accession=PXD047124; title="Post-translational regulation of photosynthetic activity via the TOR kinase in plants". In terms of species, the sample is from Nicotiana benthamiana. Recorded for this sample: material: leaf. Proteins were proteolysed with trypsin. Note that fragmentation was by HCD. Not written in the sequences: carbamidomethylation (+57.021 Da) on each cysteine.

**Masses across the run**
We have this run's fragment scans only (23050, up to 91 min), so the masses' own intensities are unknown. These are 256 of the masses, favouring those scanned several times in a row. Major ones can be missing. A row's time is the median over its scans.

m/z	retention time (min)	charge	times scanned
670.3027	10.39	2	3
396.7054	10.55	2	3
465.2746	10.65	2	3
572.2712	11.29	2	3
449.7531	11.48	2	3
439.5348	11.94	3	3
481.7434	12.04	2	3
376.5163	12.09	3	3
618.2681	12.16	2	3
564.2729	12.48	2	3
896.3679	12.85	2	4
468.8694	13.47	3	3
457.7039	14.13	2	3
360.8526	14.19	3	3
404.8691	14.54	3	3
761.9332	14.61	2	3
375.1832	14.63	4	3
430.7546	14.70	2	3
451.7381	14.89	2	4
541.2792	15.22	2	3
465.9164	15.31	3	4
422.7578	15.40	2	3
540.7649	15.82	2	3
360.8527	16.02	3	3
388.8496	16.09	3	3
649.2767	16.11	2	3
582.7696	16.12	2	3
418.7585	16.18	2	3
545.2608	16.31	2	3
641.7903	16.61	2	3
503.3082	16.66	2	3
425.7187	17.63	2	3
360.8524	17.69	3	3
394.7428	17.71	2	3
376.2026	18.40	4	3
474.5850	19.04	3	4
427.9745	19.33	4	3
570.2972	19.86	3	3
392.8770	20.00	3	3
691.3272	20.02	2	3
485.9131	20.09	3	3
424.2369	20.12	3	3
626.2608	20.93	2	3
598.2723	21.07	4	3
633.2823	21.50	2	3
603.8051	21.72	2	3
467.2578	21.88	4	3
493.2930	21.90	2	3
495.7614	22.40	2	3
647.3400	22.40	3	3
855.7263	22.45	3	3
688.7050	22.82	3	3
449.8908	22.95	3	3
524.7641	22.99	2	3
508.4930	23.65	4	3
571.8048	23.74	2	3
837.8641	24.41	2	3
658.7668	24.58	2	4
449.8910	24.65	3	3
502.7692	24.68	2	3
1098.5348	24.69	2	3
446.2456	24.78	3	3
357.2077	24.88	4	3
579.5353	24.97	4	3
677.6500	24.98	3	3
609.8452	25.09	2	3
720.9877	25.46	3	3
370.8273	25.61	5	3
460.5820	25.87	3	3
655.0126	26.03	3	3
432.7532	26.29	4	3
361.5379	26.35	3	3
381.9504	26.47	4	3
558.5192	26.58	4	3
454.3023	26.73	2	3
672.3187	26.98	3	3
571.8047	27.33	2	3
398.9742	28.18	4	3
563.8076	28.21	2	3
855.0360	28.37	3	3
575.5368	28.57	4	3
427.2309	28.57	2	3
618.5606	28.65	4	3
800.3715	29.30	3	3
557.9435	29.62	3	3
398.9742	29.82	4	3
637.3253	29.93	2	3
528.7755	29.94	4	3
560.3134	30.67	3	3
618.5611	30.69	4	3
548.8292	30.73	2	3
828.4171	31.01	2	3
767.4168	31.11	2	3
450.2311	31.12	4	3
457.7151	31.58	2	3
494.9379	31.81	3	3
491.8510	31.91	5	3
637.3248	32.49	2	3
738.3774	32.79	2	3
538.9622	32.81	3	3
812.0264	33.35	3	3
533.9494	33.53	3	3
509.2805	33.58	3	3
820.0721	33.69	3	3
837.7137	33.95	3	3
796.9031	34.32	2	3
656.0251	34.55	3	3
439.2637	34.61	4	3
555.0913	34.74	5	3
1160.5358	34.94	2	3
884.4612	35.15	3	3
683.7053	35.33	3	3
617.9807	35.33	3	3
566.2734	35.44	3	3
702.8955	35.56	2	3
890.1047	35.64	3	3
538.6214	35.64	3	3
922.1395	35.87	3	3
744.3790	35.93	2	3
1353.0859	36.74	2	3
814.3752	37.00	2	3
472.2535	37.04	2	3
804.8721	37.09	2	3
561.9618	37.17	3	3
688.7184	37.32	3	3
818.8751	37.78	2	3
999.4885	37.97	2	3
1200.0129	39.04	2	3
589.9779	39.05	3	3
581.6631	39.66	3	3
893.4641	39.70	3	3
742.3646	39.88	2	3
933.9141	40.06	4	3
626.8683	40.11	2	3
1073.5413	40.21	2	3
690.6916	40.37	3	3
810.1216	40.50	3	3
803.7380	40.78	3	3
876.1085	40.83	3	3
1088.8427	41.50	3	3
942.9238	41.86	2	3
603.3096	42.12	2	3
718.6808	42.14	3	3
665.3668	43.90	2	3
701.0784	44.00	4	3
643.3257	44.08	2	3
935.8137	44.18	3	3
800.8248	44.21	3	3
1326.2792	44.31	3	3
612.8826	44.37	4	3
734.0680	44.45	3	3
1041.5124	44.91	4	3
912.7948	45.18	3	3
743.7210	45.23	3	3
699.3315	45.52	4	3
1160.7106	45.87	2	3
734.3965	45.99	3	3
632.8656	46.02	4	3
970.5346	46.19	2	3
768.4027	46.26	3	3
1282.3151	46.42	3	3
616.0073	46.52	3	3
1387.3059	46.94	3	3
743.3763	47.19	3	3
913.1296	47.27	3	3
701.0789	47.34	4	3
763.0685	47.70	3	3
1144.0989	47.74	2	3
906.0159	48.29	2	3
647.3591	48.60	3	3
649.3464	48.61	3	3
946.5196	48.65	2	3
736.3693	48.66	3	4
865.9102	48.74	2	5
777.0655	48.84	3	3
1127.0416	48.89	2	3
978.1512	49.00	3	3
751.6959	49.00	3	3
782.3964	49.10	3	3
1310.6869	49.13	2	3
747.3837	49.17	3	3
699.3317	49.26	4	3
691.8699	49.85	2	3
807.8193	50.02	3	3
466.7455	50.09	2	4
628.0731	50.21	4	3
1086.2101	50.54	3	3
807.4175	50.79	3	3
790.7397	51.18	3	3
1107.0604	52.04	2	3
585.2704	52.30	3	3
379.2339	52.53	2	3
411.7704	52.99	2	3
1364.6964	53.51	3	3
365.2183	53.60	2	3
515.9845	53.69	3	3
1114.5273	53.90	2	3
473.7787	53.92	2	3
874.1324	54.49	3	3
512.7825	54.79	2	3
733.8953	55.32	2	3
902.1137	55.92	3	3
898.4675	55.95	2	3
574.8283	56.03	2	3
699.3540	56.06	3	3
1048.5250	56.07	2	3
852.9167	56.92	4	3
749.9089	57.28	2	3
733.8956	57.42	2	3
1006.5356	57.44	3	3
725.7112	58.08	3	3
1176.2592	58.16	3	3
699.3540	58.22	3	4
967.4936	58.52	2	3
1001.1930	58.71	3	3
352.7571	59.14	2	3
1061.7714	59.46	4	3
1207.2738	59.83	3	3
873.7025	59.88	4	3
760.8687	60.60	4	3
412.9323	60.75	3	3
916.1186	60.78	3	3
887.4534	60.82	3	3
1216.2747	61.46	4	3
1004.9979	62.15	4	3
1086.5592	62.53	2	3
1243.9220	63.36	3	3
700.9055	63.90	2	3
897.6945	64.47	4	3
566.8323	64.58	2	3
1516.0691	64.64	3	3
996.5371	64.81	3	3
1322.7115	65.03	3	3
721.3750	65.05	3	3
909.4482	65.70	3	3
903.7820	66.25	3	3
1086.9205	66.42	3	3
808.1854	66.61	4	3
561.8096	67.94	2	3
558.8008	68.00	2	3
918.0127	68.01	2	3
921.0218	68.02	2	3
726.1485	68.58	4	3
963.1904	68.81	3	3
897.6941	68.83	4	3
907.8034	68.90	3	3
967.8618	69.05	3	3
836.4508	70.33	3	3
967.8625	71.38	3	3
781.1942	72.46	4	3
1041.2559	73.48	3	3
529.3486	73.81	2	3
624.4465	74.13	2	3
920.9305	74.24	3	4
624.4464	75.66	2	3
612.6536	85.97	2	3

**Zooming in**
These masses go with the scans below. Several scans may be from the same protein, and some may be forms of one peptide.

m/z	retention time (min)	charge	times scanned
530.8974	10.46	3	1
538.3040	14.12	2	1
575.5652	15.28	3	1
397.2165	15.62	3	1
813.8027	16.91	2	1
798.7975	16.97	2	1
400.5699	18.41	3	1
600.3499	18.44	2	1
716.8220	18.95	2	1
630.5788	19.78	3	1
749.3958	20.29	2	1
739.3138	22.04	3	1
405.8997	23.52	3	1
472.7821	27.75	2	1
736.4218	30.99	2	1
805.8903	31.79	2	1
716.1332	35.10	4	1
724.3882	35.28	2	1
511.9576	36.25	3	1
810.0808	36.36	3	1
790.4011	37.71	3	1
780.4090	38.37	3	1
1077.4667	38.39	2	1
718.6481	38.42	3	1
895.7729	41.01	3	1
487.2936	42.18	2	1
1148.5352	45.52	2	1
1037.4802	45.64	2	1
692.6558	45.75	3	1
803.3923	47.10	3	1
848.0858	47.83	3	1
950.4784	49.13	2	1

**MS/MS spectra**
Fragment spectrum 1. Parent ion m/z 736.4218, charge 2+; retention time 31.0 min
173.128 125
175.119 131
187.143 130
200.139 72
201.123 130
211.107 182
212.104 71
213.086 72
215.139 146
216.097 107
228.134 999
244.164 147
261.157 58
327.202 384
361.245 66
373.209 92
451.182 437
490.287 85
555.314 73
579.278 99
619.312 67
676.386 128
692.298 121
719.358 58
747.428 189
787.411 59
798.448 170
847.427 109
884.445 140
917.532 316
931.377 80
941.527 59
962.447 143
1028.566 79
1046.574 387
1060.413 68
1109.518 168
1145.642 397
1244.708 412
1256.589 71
Interpreted peaks:
internal LT-CO	187.143
a(2)	200.139
b(2)-NH3	211.107
internal LT	215.139
b(2)	228.134
b(3)	327.202
y(3)	361.245
y(4)	490.287
b(5)	555.314
y(6)	676.386
y(7)	747.428
y(9)	917.532
y(10)-H2O	1028.566
y(10)	1046.574
y(11)	1145.642
y(12)	1244.708
Assignment: VQVVEGIASVELTK [99%]

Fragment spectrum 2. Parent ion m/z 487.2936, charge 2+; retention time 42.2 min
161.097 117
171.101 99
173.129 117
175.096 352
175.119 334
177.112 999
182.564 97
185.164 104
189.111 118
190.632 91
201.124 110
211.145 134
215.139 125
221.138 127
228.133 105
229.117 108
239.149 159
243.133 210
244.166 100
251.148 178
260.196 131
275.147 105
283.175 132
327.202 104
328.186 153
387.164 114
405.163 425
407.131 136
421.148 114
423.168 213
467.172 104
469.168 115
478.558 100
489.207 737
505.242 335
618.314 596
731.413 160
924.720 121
Interpreted peaks: none made
Assignment: unidentified

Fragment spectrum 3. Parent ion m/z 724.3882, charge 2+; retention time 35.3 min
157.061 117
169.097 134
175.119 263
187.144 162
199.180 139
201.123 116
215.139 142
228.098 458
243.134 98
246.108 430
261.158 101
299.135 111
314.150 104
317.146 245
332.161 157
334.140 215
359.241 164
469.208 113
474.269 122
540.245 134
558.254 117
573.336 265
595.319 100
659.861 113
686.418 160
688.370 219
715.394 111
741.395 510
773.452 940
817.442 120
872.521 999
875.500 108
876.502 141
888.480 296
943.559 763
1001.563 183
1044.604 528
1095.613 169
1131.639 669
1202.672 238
Interpreted peaks:
b(2)-H2O	157.061
y(1)	175.119
internal SI	201.123
b(3)-H2O	228.098
b(3)	246.108
b(4)-H2O	299.135
b(4)	317.146
y(3)	359.241
y(4)	474.269
b(7)-H2O	558.254
y(5)	573.336
y(6)	686.418
prec-H2O++	715.394
y(7)	773.452
y(8)	872.521
y(9)	943.559
y(10)	1044.604
y(11)	1131.639
y(12)	1202.672
Assignment: SSAASTAVSIVDAIR [99%]

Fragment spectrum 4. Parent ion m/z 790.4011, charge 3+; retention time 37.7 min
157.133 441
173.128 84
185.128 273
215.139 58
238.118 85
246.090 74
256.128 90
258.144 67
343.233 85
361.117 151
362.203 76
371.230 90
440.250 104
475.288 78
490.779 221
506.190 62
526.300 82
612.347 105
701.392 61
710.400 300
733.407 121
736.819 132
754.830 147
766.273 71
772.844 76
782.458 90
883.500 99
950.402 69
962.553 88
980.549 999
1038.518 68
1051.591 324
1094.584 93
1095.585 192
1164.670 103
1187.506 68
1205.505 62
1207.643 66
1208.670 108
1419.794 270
Interpreted peaks:
a(2)	157.133
b(2)	185.128
internal TL	215.139
internal PGT-H2O	238.118
internal MN	246.090
internal PGT	256.128
internal MND	361.117
y(4)	362.203
internal PGTLA	440.250
y(5)	475.288
y(10)++	490.779
internal NDFE	506.190
y(11)++	526.300
y(6)	612.347
y(15)-H2O++	701.392
y(15)++	710.400
y(8)	782.458
y(9)	883.500
b(8)	950.402
y(10)-H2O	962.553
y(10)	980.549
y(11)	1051.591
y(12)	1164.670
b(11)-H2O	1187.506
b(11)	1205.505
y(15)	1419.794
Assignment: AIMNDFEEPGTLAPTGLHLGGTK [90%]

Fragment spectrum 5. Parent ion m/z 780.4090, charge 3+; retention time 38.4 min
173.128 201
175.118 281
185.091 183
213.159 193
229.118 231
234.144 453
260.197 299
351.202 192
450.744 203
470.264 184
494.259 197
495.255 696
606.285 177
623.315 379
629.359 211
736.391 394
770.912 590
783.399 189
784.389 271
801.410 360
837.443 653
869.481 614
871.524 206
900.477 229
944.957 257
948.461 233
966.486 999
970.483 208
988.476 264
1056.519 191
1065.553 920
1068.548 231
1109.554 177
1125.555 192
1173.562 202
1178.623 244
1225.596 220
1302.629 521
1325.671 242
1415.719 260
Interpreted peaks:
internal LV	213.159
internal VE	229.118
y(3)	351.202
y(5)	495.255
y(6)-NH3	606.285
y(6)	623.315
y(7)	736.391
b(8)-H2O	783.399
b(8)-NH3	784.389
b(8)	801.410
y(8)	837.443
b(9)	900.477
y(9)	966.486
b(10)-NH3	970.483
b(11)-H2O	1056.519
y(10)	1065.553
y(11)	1178.623
Assignment: QTTIQATGVSSSLVETIQGSGFK [90%]

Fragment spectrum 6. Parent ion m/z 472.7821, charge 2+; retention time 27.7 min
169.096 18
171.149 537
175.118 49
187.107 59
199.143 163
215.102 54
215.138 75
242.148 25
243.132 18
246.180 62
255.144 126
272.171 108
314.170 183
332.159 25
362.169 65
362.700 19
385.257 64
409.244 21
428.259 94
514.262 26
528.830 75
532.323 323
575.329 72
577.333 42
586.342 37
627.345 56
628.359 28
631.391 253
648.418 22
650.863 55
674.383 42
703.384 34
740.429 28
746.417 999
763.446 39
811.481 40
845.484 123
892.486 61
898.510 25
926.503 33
Interpreted peaks:
a(2)	171.149
y(1)	175.118
internal VD-CO	187.107
b(2)	199.143
internal VD	215.102
y(2)-NH3	255.144
y(2)	272.171
b(3)	314.170
internal DVF	362.169
y(3)	385.257
y(4)	532.323
y(5)	631.391
y(6)	746.417
y(7)	845.484
Assignment: VVDVFIPR [99%]
Probable second peptide in the scan: LEDLRIPPAYVK, charge 3, m/z 471.94; its peaks: b(2) 243.132, y(2) 246.180, y(3) 409.244, y(5) 577.333, b(5) 627.345, y(6) 674.383, b(6) 740.429

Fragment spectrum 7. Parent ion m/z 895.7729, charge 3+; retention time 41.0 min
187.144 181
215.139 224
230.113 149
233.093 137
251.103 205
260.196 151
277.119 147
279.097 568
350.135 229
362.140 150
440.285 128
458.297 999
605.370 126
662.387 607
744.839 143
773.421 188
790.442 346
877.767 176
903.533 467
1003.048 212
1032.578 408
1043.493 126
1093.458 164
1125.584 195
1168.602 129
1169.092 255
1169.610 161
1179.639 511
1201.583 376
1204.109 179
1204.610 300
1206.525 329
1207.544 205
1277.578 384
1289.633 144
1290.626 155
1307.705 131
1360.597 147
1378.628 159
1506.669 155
Interpreted peaks:
internal TI-CO	187.144
internal TI	215.139
internal TQ	230.113
a(2)	251.103
y(2)	260.196
internal FE	277.119
b(2)	279.097
b(3)	350.135
y(4)-H2O	440.285
y(4)	458.297
y(5)	605.370
y(6)	662.387
b(14)-H2O++	744.839
y(7)-NH3	773.421
y(7)	790.442
y(8)	903.533
y(18)++	1003.048
y(9)	1032.578
b(10)	1093.458
y(21)++	1168.602
y(10)	1179.639
y(22)++	1204.109
y(22)++ isotope	1204.610
b(11)	1206.525
b(12)	1277.578
y(11)	1307.705
b(13)-H2O	1360.597
b(13)	1378.628
b(14)	1506.669
Assignment: YDASDEANRALATQFELQGFPTIK [99%]

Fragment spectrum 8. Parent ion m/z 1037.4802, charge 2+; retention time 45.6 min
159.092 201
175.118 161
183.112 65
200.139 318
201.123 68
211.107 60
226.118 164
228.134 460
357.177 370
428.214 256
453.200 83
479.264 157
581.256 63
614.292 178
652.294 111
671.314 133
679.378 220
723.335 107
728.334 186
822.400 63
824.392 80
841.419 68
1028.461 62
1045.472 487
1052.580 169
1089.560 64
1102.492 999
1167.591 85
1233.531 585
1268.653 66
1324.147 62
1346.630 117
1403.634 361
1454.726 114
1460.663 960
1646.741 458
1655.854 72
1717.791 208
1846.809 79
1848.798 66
Interpreted peaks:
immonium W	159.092
y(1)	175.118
a(2)	200.139
b(2)-NH3	211.107
b(2)	228.134
b(3)	357.177
b(4)	428.214
b(5)	614.292
b(6)	671.314
b(7)	728.334
b(8)-NH3	824.392
b(8)	841.419
prec-H2O++	1028.461
y(8)	1045.472
y(9)	1102.492
y(10)	1233.531
b(13)	1346.630
y(12)	1403.634
b(14)	1460.663
y(14)	1646.741
y(15)	1717.791
y(16)	1846.809
Assignment: NLEAWGGLMGPGYNYFER [99%]

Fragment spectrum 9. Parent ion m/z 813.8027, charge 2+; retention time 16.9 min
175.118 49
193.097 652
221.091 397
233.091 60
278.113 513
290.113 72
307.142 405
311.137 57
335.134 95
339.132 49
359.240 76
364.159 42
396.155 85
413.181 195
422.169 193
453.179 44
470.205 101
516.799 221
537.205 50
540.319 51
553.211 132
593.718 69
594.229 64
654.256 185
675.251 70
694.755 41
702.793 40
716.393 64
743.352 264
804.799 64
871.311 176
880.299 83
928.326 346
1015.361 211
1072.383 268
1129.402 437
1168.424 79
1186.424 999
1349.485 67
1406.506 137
Interpreted peaks:
a(2)	193.097
b(2)	221.091
b(3)	278.113
y(2)-NH3	290.113
y(2)	307.142
internal GYGG	335.134
y(3)	422.169
b(6)-H2O	537.205
y(4)	553.211
y(12)++	593.718
b(7)-H2O	594.229
y(5)	654.256
y(13)++	675.251
y(14)-H2O++	694.755
prec-H2O++	804.799
y(7)	871.311
y(8)	928.326
y(9)	1015.361
y(10)	1072.383
y(11)	1129.402
y(12)-H2O	1168.424
y(12)	1186.424
y(13)	1349.485
y(14)	1406.506
Assignment: GYGYGGGSGGCTMDCK [99%]

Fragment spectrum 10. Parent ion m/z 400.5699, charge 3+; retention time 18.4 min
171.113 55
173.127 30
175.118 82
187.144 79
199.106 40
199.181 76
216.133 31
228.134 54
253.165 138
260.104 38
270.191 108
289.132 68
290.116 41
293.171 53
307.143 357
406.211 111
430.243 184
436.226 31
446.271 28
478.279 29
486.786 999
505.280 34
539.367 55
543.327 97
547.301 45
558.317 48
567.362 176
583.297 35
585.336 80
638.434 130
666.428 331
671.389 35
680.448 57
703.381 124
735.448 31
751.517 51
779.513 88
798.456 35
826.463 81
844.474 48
Interpreted peaks:
internal GI	171.113
internal PT	199.106
b(3)	228.134
internal VC	260.104
internal IR	270.191
y(2)-H2O	289.132
y(2)-NH3	290.116
y(2)	307.143
y(3)	406.211
y(7)++	430.243
y(8)++	486.786
y(4)	505.280
y(9)++	543.327
y(6)	703.381
Assignment: GGIIRPTVVCK [99%]

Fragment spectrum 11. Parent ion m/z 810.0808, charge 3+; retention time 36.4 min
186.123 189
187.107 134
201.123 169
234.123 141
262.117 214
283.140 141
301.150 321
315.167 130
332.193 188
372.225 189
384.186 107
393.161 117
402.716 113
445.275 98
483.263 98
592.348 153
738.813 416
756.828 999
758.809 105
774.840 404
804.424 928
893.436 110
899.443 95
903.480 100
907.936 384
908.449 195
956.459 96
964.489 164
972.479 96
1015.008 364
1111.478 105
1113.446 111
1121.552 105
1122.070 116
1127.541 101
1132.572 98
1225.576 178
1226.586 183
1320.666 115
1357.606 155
Interpreted peaks:
b(2)	187.107
y(2)-NH3	201.123
b(3)-H2O	283.140
b(3)	301.150
y(3)-NH3	315.167
y(3)	332.193
y(7)++	402.716
y(4)	445.275
b(5)-H2O	483.263
y(5)	592.348
y(7)	804.424
y(16)-NH3++	899.443
y(8)	903.480
y(16)++	907.936
y(17)++	964.489
y(18)++	1015.008
y(20)++	1121.552
b(21)-H2O++	1132.572
y(12)	1320.666
Assignment: VSNVTIWGNHSTTQVPDFLNAK [99%]

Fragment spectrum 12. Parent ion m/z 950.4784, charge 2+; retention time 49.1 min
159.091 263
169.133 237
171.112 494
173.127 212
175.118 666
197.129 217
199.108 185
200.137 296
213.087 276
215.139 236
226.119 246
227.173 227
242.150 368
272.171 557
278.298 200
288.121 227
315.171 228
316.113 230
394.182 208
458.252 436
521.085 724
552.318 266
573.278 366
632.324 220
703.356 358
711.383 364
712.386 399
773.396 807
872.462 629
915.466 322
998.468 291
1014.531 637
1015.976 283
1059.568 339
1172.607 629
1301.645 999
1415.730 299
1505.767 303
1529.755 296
Interpreted peaks:
immonium W	159.091
b(2)	171.112
y(1)	175.118
b(3)	242.150
y(2)	272.171
internal AED	316.113
y(3)	458.252
y(4)	573.278
y(6)	773.396
y(7)	872.462
y(10)	1172.607
y(11)	1301.645
y(13)	1529.755
Assignment: GLAEDIENSVVSIDWPR [99%]

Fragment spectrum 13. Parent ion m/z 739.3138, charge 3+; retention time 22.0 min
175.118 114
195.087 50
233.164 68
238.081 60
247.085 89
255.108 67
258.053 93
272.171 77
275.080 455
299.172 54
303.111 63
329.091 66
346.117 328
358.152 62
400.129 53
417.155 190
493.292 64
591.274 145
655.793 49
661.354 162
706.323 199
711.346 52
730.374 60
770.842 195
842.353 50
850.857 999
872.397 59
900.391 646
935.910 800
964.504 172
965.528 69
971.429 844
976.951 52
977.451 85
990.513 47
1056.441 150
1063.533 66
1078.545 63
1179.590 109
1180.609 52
Interpreted peaks:
y(1)	175.118
a(2)	247.085
b(2)-NH3	258.053
b(2)	275.080
internal CAA	303.111
b(3)-NH3	329.091
b(3)	346.117
b(4)-NH3	400.129
b(4)	417.155
y(11)++	591.274
y(12)++	655.793
y(5)	661.354
y(13)++	706.323
y(14)++	770.842
y(15)++	850.857
y(16)++	900.391
y(17)++	935.910
y(18)++	971.429
y(9)	977.451
Assignment: NCAAVCETEGFSGGDCRGLR [99%]

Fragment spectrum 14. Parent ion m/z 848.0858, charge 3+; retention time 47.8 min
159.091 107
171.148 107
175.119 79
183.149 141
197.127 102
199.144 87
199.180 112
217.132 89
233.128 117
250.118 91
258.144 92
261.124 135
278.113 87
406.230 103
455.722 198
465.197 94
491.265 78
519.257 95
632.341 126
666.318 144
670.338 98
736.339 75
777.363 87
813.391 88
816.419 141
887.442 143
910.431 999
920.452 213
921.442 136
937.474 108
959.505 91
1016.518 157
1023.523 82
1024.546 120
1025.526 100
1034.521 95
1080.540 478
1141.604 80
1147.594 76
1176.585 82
Interpreted peaks:
a(2)	171.148
b(2)	199.144
y(4)	406.230
y(8)++	455.722
y(6)	666.318
b(7)-H2O	670.338
y(7)	813.391
b(8)	816.419
b(9)	887.442
y(8)	910.431
b(10)-H2O	1016.518
y(9)	1023.523
b(10)	1034.521
y(10)	1080.540
y(11)-NH3	1176.585
Assignment: VVSTETAQAFADEIGIPFMETSAK [90%]

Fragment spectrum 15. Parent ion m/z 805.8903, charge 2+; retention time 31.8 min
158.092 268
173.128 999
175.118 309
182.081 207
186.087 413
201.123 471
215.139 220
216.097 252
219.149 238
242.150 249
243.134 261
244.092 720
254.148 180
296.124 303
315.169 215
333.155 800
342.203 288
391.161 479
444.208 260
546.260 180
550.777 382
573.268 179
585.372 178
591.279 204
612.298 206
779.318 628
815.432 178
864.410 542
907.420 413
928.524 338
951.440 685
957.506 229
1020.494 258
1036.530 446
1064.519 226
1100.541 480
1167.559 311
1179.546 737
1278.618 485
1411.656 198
Interpreted peaks:
a(2)	158.092
b(2)	186.087
b(3)	333.155
y(7)	864.410
y(8)	951.440
y(9)	1064.519
y(10)	1179.546
y(11)	1278.618
Assignment: NAFVDISPDETFQK [90%]

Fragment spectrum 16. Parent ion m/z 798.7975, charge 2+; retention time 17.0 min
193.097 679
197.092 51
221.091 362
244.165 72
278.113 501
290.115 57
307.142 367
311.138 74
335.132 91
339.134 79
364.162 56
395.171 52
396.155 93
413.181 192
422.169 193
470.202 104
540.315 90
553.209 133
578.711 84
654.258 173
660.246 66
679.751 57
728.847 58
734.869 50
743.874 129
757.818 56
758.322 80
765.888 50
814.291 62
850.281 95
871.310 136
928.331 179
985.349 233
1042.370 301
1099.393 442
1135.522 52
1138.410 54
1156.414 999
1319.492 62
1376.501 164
Interpreted peaks:
a(2)	193.097
b(2)	221.091
b(3)	278.113
y(2)-NH3	290.115
y(2)	307.142
internal GYGG	335.132
y(3)	422.169
y(4)	553.209
y(12)++	578.711
y(5)	654.258
y(13)++	660.246
y(14)-H2O++	679.751
y(6)	814.291
y(7)	871.310
y(8)	928.331
y(9)	985.349
y(10)	1042.370
y(11)	1099.393
y(12)-H2O	1138.410
y(12)	1156.414
y(14)	1376.501
Assignment: GYGYGGGGGGCTMDCK [99%]

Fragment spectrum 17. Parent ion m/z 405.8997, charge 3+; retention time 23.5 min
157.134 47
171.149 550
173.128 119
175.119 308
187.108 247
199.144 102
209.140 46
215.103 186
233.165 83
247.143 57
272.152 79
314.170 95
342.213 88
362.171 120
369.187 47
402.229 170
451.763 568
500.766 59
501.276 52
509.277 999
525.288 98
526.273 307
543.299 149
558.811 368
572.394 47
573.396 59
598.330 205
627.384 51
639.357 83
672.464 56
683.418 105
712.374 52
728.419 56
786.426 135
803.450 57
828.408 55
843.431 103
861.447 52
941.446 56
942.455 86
Relative to scan 6, the neutral mass is about 271.13 Da heavier. Shared peaks include that scan's b(2), b(3) and y(1). Shifted by that mass: scan 6's y(2) to 543.299 (y(4) here), y(4) to 803.450 (y(6) here).
Interpreted peaks:
a(2)	171.149
y(1)	175.119
internal VD-CO	187.108
b(2)	199.144
internal VD	215.103
internal VF	247.143
y(4)++	272.152
b(3)	314.170
internal DVF	362.171
internal PRD	369.187
y(6)++	402.229
y(7)++	451.763
y(8)-NH3++	500.766
y(8)++	509.277
y(4)-H2O	525.288
y(4)-NH3	526.273
y(4)	543.299
y(9)++	558.811
y(5)-NH3	639.357
y(6)-NH3	786.426
y(6)	803.450
Assignment: VVDVFIPRDR [99%]

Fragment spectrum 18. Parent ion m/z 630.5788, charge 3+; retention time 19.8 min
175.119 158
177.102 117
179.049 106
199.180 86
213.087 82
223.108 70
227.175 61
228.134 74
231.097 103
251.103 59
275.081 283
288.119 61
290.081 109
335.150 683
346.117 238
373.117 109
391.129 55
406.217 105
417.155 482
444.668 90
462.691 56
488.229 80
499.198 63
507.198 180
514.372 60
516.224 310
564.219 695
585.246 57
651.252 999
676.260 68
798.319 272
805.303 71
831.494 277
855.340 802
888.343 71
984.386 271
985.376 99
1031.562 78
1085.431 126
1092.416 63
Compared with scan 13, this peptide measures about 326.20 Da lighter. Recurring here: scan 13's b(2), b(3), b(4) and y(1). Shifted by that mass: scan 13's y(5) to 335.150 (y(2) here), y(9) to 651.252 (y(6) here).
Interpreted peaks:
y(1)	175.119
internal ET-H2O	213.087
internal ET	231.097
b(2)	275.081
internal TEG	288.119
internal CE	290.081
y(2)	335.150
b(3)	346.117
internal CET-H2O	373.117
internal CET	391.129
b(4)	417.155
a(5)	488.229
b(5)-NH3	499.198
y(4)	507.198
b(5)	516.224
y(5)	564.219
y(6)	651.252
b(6)	676.260
y(7)	798.319
b(7)	805.303
y(8)	855.340
y(16)++	888.343
y(9)	984.386
y(10)	1085.431
b(10)	1092.416
Assignment: NCAAVCETEGFSGGDCR [99%]

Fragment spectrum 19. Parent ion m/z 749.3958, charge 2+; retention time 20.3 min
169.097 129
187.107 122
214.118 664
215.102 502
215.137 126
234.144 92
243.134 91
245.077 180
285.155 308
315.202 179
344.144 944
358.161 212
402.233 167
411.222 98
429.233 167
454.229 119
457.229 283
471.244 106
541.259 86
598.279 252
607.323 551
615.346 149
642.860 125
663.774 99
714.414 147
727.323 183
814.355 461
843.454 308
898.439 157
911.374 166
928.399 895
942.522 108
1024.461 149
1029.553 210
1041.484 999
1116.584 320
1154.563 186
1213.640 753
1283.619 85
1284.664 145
Interpreted peaks:
b(2)	214.118
b(3)	285.155
y(3)	315.202
y(4)	402.233
y(12)++	607.323
y(6)	615.346
y(7)	714.414
y(8)	843.454
y(9)	942.522
y(10)	1029.553
y(11)	1116.584
y(12)	1213.640
y(13)	1284.664
Assignment: VNAPSSVEVNVSPAK [99%]

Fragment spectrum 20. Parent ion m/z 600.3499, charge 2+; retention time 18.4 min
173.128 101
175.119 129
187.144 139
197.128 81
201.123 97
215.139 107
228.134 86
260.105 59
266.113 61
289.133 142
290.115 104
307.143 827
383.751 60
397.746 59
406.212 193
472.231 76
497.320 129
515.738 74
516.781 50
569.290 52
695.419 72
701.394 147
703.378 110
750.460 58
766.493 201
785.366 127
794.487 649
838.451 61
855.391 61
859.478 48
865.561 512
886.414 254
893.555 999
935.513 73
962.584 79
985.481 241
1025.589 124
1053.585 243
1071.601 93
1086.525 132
The same neutral mass as scan 10, at another charge and at about the same time. Shared peaks include scan 10's b(3), y(2), y(3) and y(6).
Interpreted peaks:
internal TV-CO	173.128
internal TV	201.123
b(3)	228.134
internal VC	260.105
y(2)-H2O	289.133
y(2)-NH3	290.115
y(2)	307.143
b(8)++	397.746
y(3)	406.212
b(5)	497.320
b(7)	695.419
y(6)	703.378
a(8)	766.493
b(8)	794.487
y(7)	859.478
a(9)	865.561
b(9)	893.555
a(10)	1025.589
b(10)	1053.585
Assignment: GGIIRPTVVCK [99%]

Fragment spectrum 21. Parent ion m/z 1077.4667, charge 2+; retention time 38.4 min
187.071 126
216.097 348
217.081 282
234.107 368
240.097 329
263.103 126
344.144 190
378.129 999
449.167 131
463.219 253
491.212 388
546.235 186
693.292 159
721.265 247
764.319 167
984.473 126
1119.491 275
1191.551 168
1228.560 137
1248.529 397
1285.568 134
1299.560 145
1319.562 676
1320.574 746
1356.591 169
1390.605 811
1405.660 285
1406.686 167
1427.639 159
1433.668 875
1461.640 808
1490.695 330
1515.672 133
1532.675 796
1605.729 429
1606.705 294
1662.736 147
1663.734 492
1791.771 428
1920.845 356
Interpreted peaks:
internal GE	187.071
y(2)-H2O	216.097
y(2)-NH3	217.081
y(2)	234.107
b(2)	263.103
internal DDL	344.144
b(3)	378.129
a(4)	463.219
b(4)	491.212
b(6)	693.292
y(7)	721.265
b(7)	764.319
y(10)	1119.491
b(11)	1191.551
y(11)	1248.529
y(12)	1319.562
b(12)	1320.574
y(13)	1390.605
b(13)	1433.668
y(14)	1461.640
b(14)	1490.695
y(15)-NH3	1515.672
y(15)	1532.675
b(15)	1605.729
b(16)	1662.736
y(16)	1663.734
b(17)	1791.771
b(18)	1920.845
Assignment: FDDLMAAAAERELGDGEEQS [99%]

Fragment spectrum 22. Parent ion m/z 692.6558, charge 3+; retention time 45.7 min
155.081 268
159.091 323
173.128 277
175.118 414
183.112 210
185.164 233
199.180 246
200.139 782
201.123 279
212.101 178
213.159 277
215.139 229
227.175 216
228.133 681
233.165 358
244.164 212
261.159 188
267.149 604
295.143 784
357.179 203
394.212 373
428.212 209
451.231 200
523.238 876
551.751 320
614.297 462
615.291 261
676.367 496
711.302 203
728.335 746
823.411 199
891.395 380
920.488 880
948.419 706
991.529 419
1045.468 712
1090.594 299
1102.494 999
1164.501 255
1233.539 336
Interpreted peaks:
internal GP	155.081
immonium W	159.091
y(1)	175.118
a(2)	200.139
internal GPG	212.101
b(2)	228.133
b(3)	357.179
b(4)	428.212
y(3)	451.231
y(8)++	523.238
y(9)++	551.751
b(5)	614.297
b(7)-NH3	711.302
b(7)	728.335
b(8)-H2O	823.411
y(6)	891.395
y(7)	948.419
y(8)	1045.468
y(9)	1102.494
y(10)	1233.539
Assignment: NLEAWGGLMGPGYNYFER picked at isotope +2 [99%]

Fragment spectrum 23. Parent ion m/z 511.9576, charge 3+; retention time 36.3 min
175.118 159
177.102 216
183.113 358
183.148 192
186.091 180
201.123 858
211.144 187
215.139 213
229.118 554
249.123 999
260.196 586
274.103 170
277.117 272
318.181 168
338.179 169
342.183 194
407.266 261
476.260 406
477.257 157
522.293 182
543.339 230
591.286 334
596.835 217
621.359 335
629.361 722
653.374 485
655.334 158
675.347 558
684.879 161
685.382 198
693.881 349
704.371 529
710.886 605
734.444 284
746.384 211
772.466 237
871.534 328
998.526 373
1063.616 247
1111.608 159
Interpreted peaks:
a(2)	201.123
b(2)	229.118
y(2)	260.196
y(3)	407.266
y(4)	522.293
y(10)++	596.835
y(5)	621.359
y(11)++	653.374
y(12)++	710.886
y(6)	734.444
y(9)	1063.616
Assignment: LDLESNKIVDFIK [99%]

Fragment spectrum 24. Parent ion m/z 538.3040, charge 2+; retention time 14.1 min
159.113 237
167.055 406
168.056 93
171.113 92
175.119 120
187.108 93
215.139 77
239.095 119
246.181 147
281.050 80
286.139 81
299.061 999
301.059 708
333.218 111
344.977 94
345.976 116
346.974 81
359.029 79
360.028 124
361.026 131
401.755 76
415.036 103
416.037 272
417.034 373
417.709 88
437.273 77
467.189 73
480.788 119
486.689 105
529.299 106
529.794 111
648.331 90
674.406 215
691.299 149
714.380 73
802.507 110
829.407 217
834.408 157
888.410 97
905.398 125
Interpreted peaks:
y(2)	246.181
y(7)++	401.755
y(8)++	437.273
y(9)++	480.788
prec-H2O++	529.299
prec-NH3++	529.794
y(6)	674.406
y(7)	802.507
Assignment: DSAKEIVSVK [99%]

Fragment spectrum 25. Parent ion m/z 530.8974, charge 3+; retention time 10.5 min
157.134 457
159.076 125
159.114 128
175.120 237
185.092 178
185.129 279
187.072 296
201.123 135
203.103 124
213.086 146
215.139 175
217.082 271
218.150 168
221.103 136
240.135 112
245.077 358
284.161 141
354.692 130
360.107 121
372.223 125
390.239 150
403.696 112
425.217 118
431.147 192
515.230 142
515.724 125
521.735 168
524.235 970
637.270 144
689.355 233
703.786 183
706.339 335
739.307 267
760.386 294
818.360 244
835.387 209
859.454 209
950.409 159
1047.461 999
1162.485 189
Interpreted peaks:
a(2)	157.134
internal AD-CO	159.076
internal DP-CO	185.092
b(2)	185.129
internal AD	187.072
internal DP	213.086
internal ES	217.082
internal DE	245.077
internal DED	360.107
y(3)-H2O	372.223
y(3)	390.239
y(9)-H2O++	515.230
y(9)-NH3++	515.724
y(9)++	524.235
y(11)-H2O++	637.270
y(12)++	703.786
y(6)	706.339
y(13)++	739.307
y(7)-NH3	818.360
y(7)	835.387
y(8)	950.409
y(9)	1047.461
y(10)	1162.485
Assignment: IADEDPDESNDKDK [99%]

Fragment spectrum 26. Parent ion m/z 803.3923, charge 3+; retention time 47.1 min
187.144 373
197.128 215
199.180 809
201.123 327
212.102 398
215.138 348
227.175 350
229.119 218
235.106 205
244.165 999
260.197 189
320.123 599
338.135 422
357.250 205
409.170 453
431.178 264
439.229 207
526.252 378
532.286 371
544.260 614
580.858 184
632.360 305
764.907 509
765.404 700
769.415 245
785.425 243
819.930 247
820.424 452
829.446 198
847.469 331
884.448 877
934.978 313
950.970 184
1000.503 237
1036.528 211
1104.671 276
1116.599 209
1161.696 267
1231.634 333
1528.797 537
Interpreted peaks:
b(3)-H2O	320.123
b(3)	338.135
b(4)	409.170
y(6)	632.360
y(14)++	764.907
y(14)++ isotope	765.404
y(7)	769.415
y(15)-H2O++	819.930
y(15)-NH3++	820.424
y(17)++	950.970
y(18)++	1000.503
y(10)	1116.599
y(11)	1231.634
y(14)	1528.797
Assignment: SSYAVEDQPTVDSFLHSLGLDK [90%]

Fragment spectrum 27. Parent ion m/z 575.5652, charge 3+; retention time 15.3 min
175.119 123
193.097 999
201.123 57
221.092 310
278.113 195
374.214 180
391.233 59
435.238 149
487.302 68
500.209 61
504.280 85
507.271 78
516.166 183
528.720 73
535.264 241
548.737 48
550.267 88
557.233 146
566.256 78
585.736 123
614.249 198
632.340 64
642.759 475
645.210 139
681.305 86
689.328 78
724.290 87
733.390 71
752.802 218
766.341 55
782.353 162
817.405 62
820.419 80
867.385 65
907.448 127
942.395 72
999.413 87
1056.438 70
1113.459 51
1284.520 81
Relative to scan 16, this peptide measures about 128.09 Da heavier. The peaks in common include that scan's b(2) and b(3). Shifted by that mass: that scan's y(2) to 435.238 (y(3) here), y(3) to 550.267 (y(4) here), y(4) to 681.305 (y(5) here), y(5) to 782.353 (y(6) here), y(6) to 942.395 (y(7) here).
Interpreted peaks:
a(2)	193.097
b(2)	221.092
b(3)	278.113
y(3)	435.238
y(8)++	500.209
y(9)++	528.720
y(4)	550.267
y(10)++	557.233
y(11)++	585.736
y(12)++	614.249
y(13)++	642.759
y(5)	681.305
y(14)++	724.290
y(15)++	752.802
y(6)	782.353
y(7)	942.395
y(8)	999.413
y(9)	1056.438
y(10)	1113.459
y(13)	1284.520
Assignment: GYGYGGGGGGCTMDCKK [99%]

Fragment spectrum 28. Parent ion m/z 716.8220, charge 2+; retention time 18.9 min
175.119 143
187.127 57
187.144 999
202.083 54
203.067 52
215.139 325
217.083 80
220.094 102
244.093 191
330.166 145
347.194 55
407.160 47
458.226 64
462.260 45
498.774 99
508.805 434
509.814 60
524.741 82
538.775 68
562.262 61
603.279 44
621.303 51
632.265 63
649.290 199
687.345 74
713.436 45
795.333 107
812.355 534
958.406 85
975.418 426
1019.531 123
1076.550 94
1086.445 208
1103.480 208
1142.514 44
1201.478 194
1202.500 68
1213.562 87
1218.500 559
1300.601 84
Interpreted peaks:
a(2)	187.144
y(2)-H2O	202.083
y(2)-NH3	203.067
b(2)	215.139
y(2)	220.094
internal DQ	244.093
b(3)	330.166
internal DQY	407.160
b(4)	458.226
y(5)	562.262
b(5)-H2O	603.279
y(6)-NH3	632.265
y(6)	649.290
y(7)-NH3	795.333
y(7)	812.355
y(8)	975.418
y(9)-NH3	1086.445
y(9)	1103.480
b(9)	1142.514
y(10)-NH3	1201.478
b(10)	1213.562
y(10)	1218.500
Assignment: TLDQYYSRDASN [99%]

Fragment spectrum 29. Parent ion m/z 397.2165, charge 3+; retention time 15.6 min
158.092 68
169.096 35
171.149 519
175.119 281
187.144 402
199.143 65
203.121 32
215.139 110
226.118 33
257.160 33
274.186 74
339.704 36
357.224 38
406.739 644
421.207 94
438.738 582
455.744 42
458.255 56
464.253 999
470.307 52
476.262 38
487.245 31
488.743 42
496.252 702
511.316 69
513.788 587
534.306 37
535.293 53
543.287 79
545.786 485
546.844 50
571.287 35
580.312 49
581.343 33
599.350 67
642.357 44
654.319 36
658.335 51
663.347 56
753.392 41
Interpreted peaks:
y(1)-NH3	158.092
a(2)	171.149
y(1)	175.119
b(2)	199.143
y(2)-NH3	257.160
y(2)	274.186
y(3)-CH4SO	357.224
y(7)-CH4SO++	406.739
y(7)++	438.738
y(8)-CH4SO++	464.253
y(4)-CH4SO	470.307
y(8)-H2O++	487.245
y(8)++	496.252
y(9)-CH4SO++	513.788
y(4)	534.306
y(9)++	545.786
y(5)-CH4SO	599.350
y(5)	663.347
Assignment: VVDGREIM(ox)VR [99%]

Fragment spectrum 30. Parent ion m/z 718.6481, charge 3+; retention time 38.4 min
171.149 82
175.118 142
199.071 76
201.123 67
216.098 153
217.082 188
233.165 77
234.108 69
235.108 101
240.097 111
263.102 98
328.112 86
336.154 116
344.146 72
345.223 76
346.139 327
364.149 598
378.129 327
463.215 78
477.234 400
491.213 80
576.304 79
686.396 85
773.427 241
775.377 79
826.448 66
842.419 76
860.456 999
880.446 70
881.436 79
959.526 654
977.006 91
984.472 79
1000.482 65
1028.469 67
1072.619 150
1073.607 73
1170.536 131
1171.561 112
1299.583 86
The same neutral mass as scan 21, at another charge and at about the same time. The peaks in common include scan 21's b(2), b(3), b(4) and y(2).
Interpreted peaks:
y(2)-H2O	216.098
y(2)-NH3	217.082
y(2)	234.108
a(2)	235.108
b(2)	263.102
b(3)	378.129
a(4)	463.215
b(4)	491.213
Assignment: FDDLMAAAAERELGDGEEQS [60%]

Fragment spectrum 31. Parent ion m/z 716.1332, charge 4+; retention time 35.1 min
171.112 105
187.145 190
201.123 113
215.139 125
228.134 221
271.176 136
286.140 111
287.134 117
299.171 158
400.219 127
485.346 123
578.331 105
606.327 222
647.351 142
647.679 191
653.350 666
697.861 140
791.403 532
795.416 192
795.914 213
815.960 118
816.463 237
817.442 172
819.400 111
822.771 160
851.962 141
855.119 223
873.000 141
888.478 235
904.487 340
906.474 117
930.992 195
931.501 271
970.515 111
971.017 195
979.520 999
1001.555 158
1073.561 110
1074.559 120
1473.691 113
Interpreted peaks:
b(2)	171.112
internal TL-CO	187.145
internal TL	215.139
b(3)	228.134
a(4)	271.176
b(4)	299.171
y(4)	485.346
y(18)+++	653.350
b(10)	791.403
y(14)++	795.416
y(14)++ isotope	795.914
y(24)+++	822.771
y(15)++	851.962
y(25)+++	855.119
b(11)	904.487
y(17)++	930.992
y(17)++ isotope	931.501
y(18)-H2O++	970.515
y(18)-H2O++ isotope	971.017
y(18)++	979.520
Assignment: IGGAPPPSGGLPGTLNSDEARDFGLPLKK [90%]

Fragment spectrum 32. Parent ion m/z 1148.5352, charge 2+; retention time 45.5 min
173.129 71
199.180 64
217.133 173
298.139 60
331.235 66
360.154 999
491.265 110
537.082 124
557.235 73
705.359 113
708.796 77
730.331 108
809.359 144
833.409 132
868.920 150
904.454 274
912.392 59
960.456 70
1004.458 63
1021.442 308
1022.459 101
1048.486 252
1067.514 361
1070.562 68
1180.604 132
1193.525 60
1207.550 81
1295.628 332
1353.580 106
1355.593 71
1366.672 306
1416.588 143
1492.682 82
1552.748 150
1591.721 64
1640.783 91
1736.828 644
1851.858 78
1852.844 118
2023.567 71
Interpreted peaks:
b(3)	298.139
y(3)	331.235
internal PFD	360.154
y(4)	491.265
internal PSWAD	557.235
y(6)	705.359
y(7)	833.409
y(15)++	868.920
y(8)	904.454
b(8)-H2O	912.392
y(18)++	1048.486
y(9)	1067.514
y(10)	1180.604
y(11)	1295.628
y(12)	1366.672
y(13)	1552.748
b(14)	1591.721
y(15)	1736.828
y(16)	1851.858
Assignment: AEPFDPSWADLYAQDVCAIK [99%]

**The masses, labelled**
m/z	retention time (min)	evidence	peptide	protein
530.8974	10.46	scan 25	IADEDPDESNDKDK	Endoplasmin homolog (A0A1U7XKW4)
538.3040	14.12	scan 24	DSAKEIVSVK	16 kDa subunit of oxygen evolving system of photosystem II (A0A1U7XQ53)
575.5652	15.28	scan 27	GYGYGGGGGGCTMDCKK	Uncharacterized protein LOC104226034 (A0A1U7WG33)
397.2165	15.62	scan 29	VVDGREIM(ox)VR	Serine/arginine-rich splicing factor SC35-like (A0A1U7VHT6)
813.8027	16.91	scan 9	GYGYGGGSGGCTMDCK	a variant or close relative of Uncharacterized protein LOC104226034 (A0A1U7WG33)
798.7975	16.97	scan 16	GYGYGGGGGGCTMDCK	Uncharacterized protein LOC104226034 (A0A1U7WG33)
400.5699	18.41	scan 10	GGIIRPTVVCK	Uncharacterized protein LOC104226034 (A0A1U7WG33)
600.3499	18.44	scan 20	GGIIRPTVVCK	Uncharacterized protein LOC104226034 (A0A1U7WG33)
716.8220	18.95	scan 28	TLDQYYSRDASN	Vacuolar proton pump subunit B (A0A1S4B8V7)
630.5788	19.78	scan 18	NCAAVCETEGFSGGDCR	Defensin-like protein 2 (A0A172WC23)
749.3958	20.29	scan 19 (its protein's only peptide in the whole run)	VNAPSSVEVNVSPAK	Subtilisin-like protein (B8R4D5) (rests on one peptide)
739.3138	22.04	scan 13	NCAAVCETEGFSGGDCRGLR	Defensin-like protein 2 (A0A172WC23)
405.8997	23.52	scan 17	VVDVFIPRDR	Serine/arginine-rich splicing factor SC35-like (A0A1U7VHT6)
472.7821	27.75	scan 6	VVDVFIPR	Serine/arginine-rich splicing factor SC35-like (A0A1U7VHT6)
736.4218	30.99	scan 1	VQVVEGIASVELTK	Uncharacterized protein LOC104234857 (A0A1U7XJX7)
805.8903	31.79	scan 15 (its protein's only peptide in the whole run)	NAFVDISPDETFQK	Protein TIC 40, chloroplastic (A0A1U7WP48) (rests on one peptide)
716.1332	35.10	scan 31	IGGAPPPSGGLPGTLNSDEARDFGLPLKK	16 kDa subunit of oxygen evolving system of photosystem II (A0A1U7XQ53)
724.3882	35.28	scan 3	SSAASTAVSIVDAIR	Malate dehydrogenase [NADP], chloroplastic (A0A1U7WCP6)
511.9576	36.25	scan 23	LDLESNKIVDFIK	40S ribosomal protein S4 (A0A1U7Y472)
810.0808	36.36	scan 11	VSNVTIWGNHSTTQVPDFLNAK	Malate dehydrogenase [NADP], chloroplastic (A0A1U7WCP6)
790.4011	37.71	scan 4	AIMNDFEEPGTLAPTGLHLGGTK	Profilin (A0A1U7WGL4)
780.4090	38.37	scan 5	QTTIQATGVSSSLVETIQGSGFK	Uncharacterized protein LOC104234857 (A0A1U7XJX7)
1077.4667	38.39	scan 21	FDDLMAAAAERELGDGEEQS	Uncharacterized protein At2g34160-like isoform X1 (A0A1U7WN78)
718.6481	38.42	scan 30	FDDLMAAAAERELGDGEEQS (uncertain)	Uncharacterized protein At2g34160-like isoform X1 (A0A1U7WN78), if the peptide is right
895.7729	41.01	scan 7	YDASDEANRALATQFELQGFPTIK	PDI2
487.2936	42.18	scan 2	unknown	-
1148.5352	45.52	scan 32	AEPFDPSWADLYAQDVCAIK	Beta-fructofuranosidase, insoluble isoenzyme 1-like (A0A1U7YXU6)
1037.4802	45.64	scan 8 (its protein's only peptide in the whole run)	NLEAWGGLMGPGYNYFER	Uncharacterized protein LOC104246289 (A0A1U7YB80) (rests on one peptide)
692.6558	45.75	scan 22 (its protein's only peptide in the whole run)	NLEAWGGLMGPGYNYFER picked at isotope +2	Uncharacterized protein LOC104246289 (A0A1U7YB80) (rests on one peptide)
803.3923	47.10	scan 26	SSYAVEDQPTVDSFLHSLGLDK	Uncharacterized protein LOC104237273 (A0A1U7XRZ9)
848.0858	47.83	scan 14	VVSTETAQAFADEIGIPFMETSAK	a variant or close relative of Ras-related protein RABD2a-like (A0A1U7W172)
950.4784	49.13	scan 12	GLAEDIENSVVSIDWPR	SNU114 homolog (A0A1U7Y0V7)

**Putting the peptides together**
- Scans 1 and 5: 2 peptides of Uncharacterized protein LOC104234857 (LOC104234857, A0A1U7XJX7, Nicotiana sylvestris). These scans cover residues 136-172 of its 187 residues.
- Scans 3 and 11: 2 peptides of Malate dehydrogenase [NADP], chloroplastic (LOC104222455, A0A1U7WCP6, Nicotiana sylvestris). These scans cover residues 271-292 and 330-344 of its 440 residues.
- Scans 6, 17 and 29: 3 peptides of Serine/arginine-rich splicing factor SC35-like (LOC104213588, A0A1U7VHT6, Nicotiana sylvestris). These scans cover residues 42-51 and 81-90 of its 254 residues.
- Scans 9, 10, 16, 20 and 27: 4 peptides of Uncharacterized protein LOC104226034 (LOC104226034, A0A1U7WG33, Nicotiana sylvestris) or of its close relatives.
- Scans 13 and 18: 2 peptides of Defensin-like protein 2 (A0A172WC23, Nicotiana benthamiana). These scans cover residues 50-69 of its 78 residues.
- Scans 24 and 31: 2 peptides of 16 kDa subunit of oxygen evolving system of photosystem II (LOC104238927, A0A1U7XQ53, Nicotiana sylvestris). These scans cover residues 87-115 and 133-142 of its 228 residues.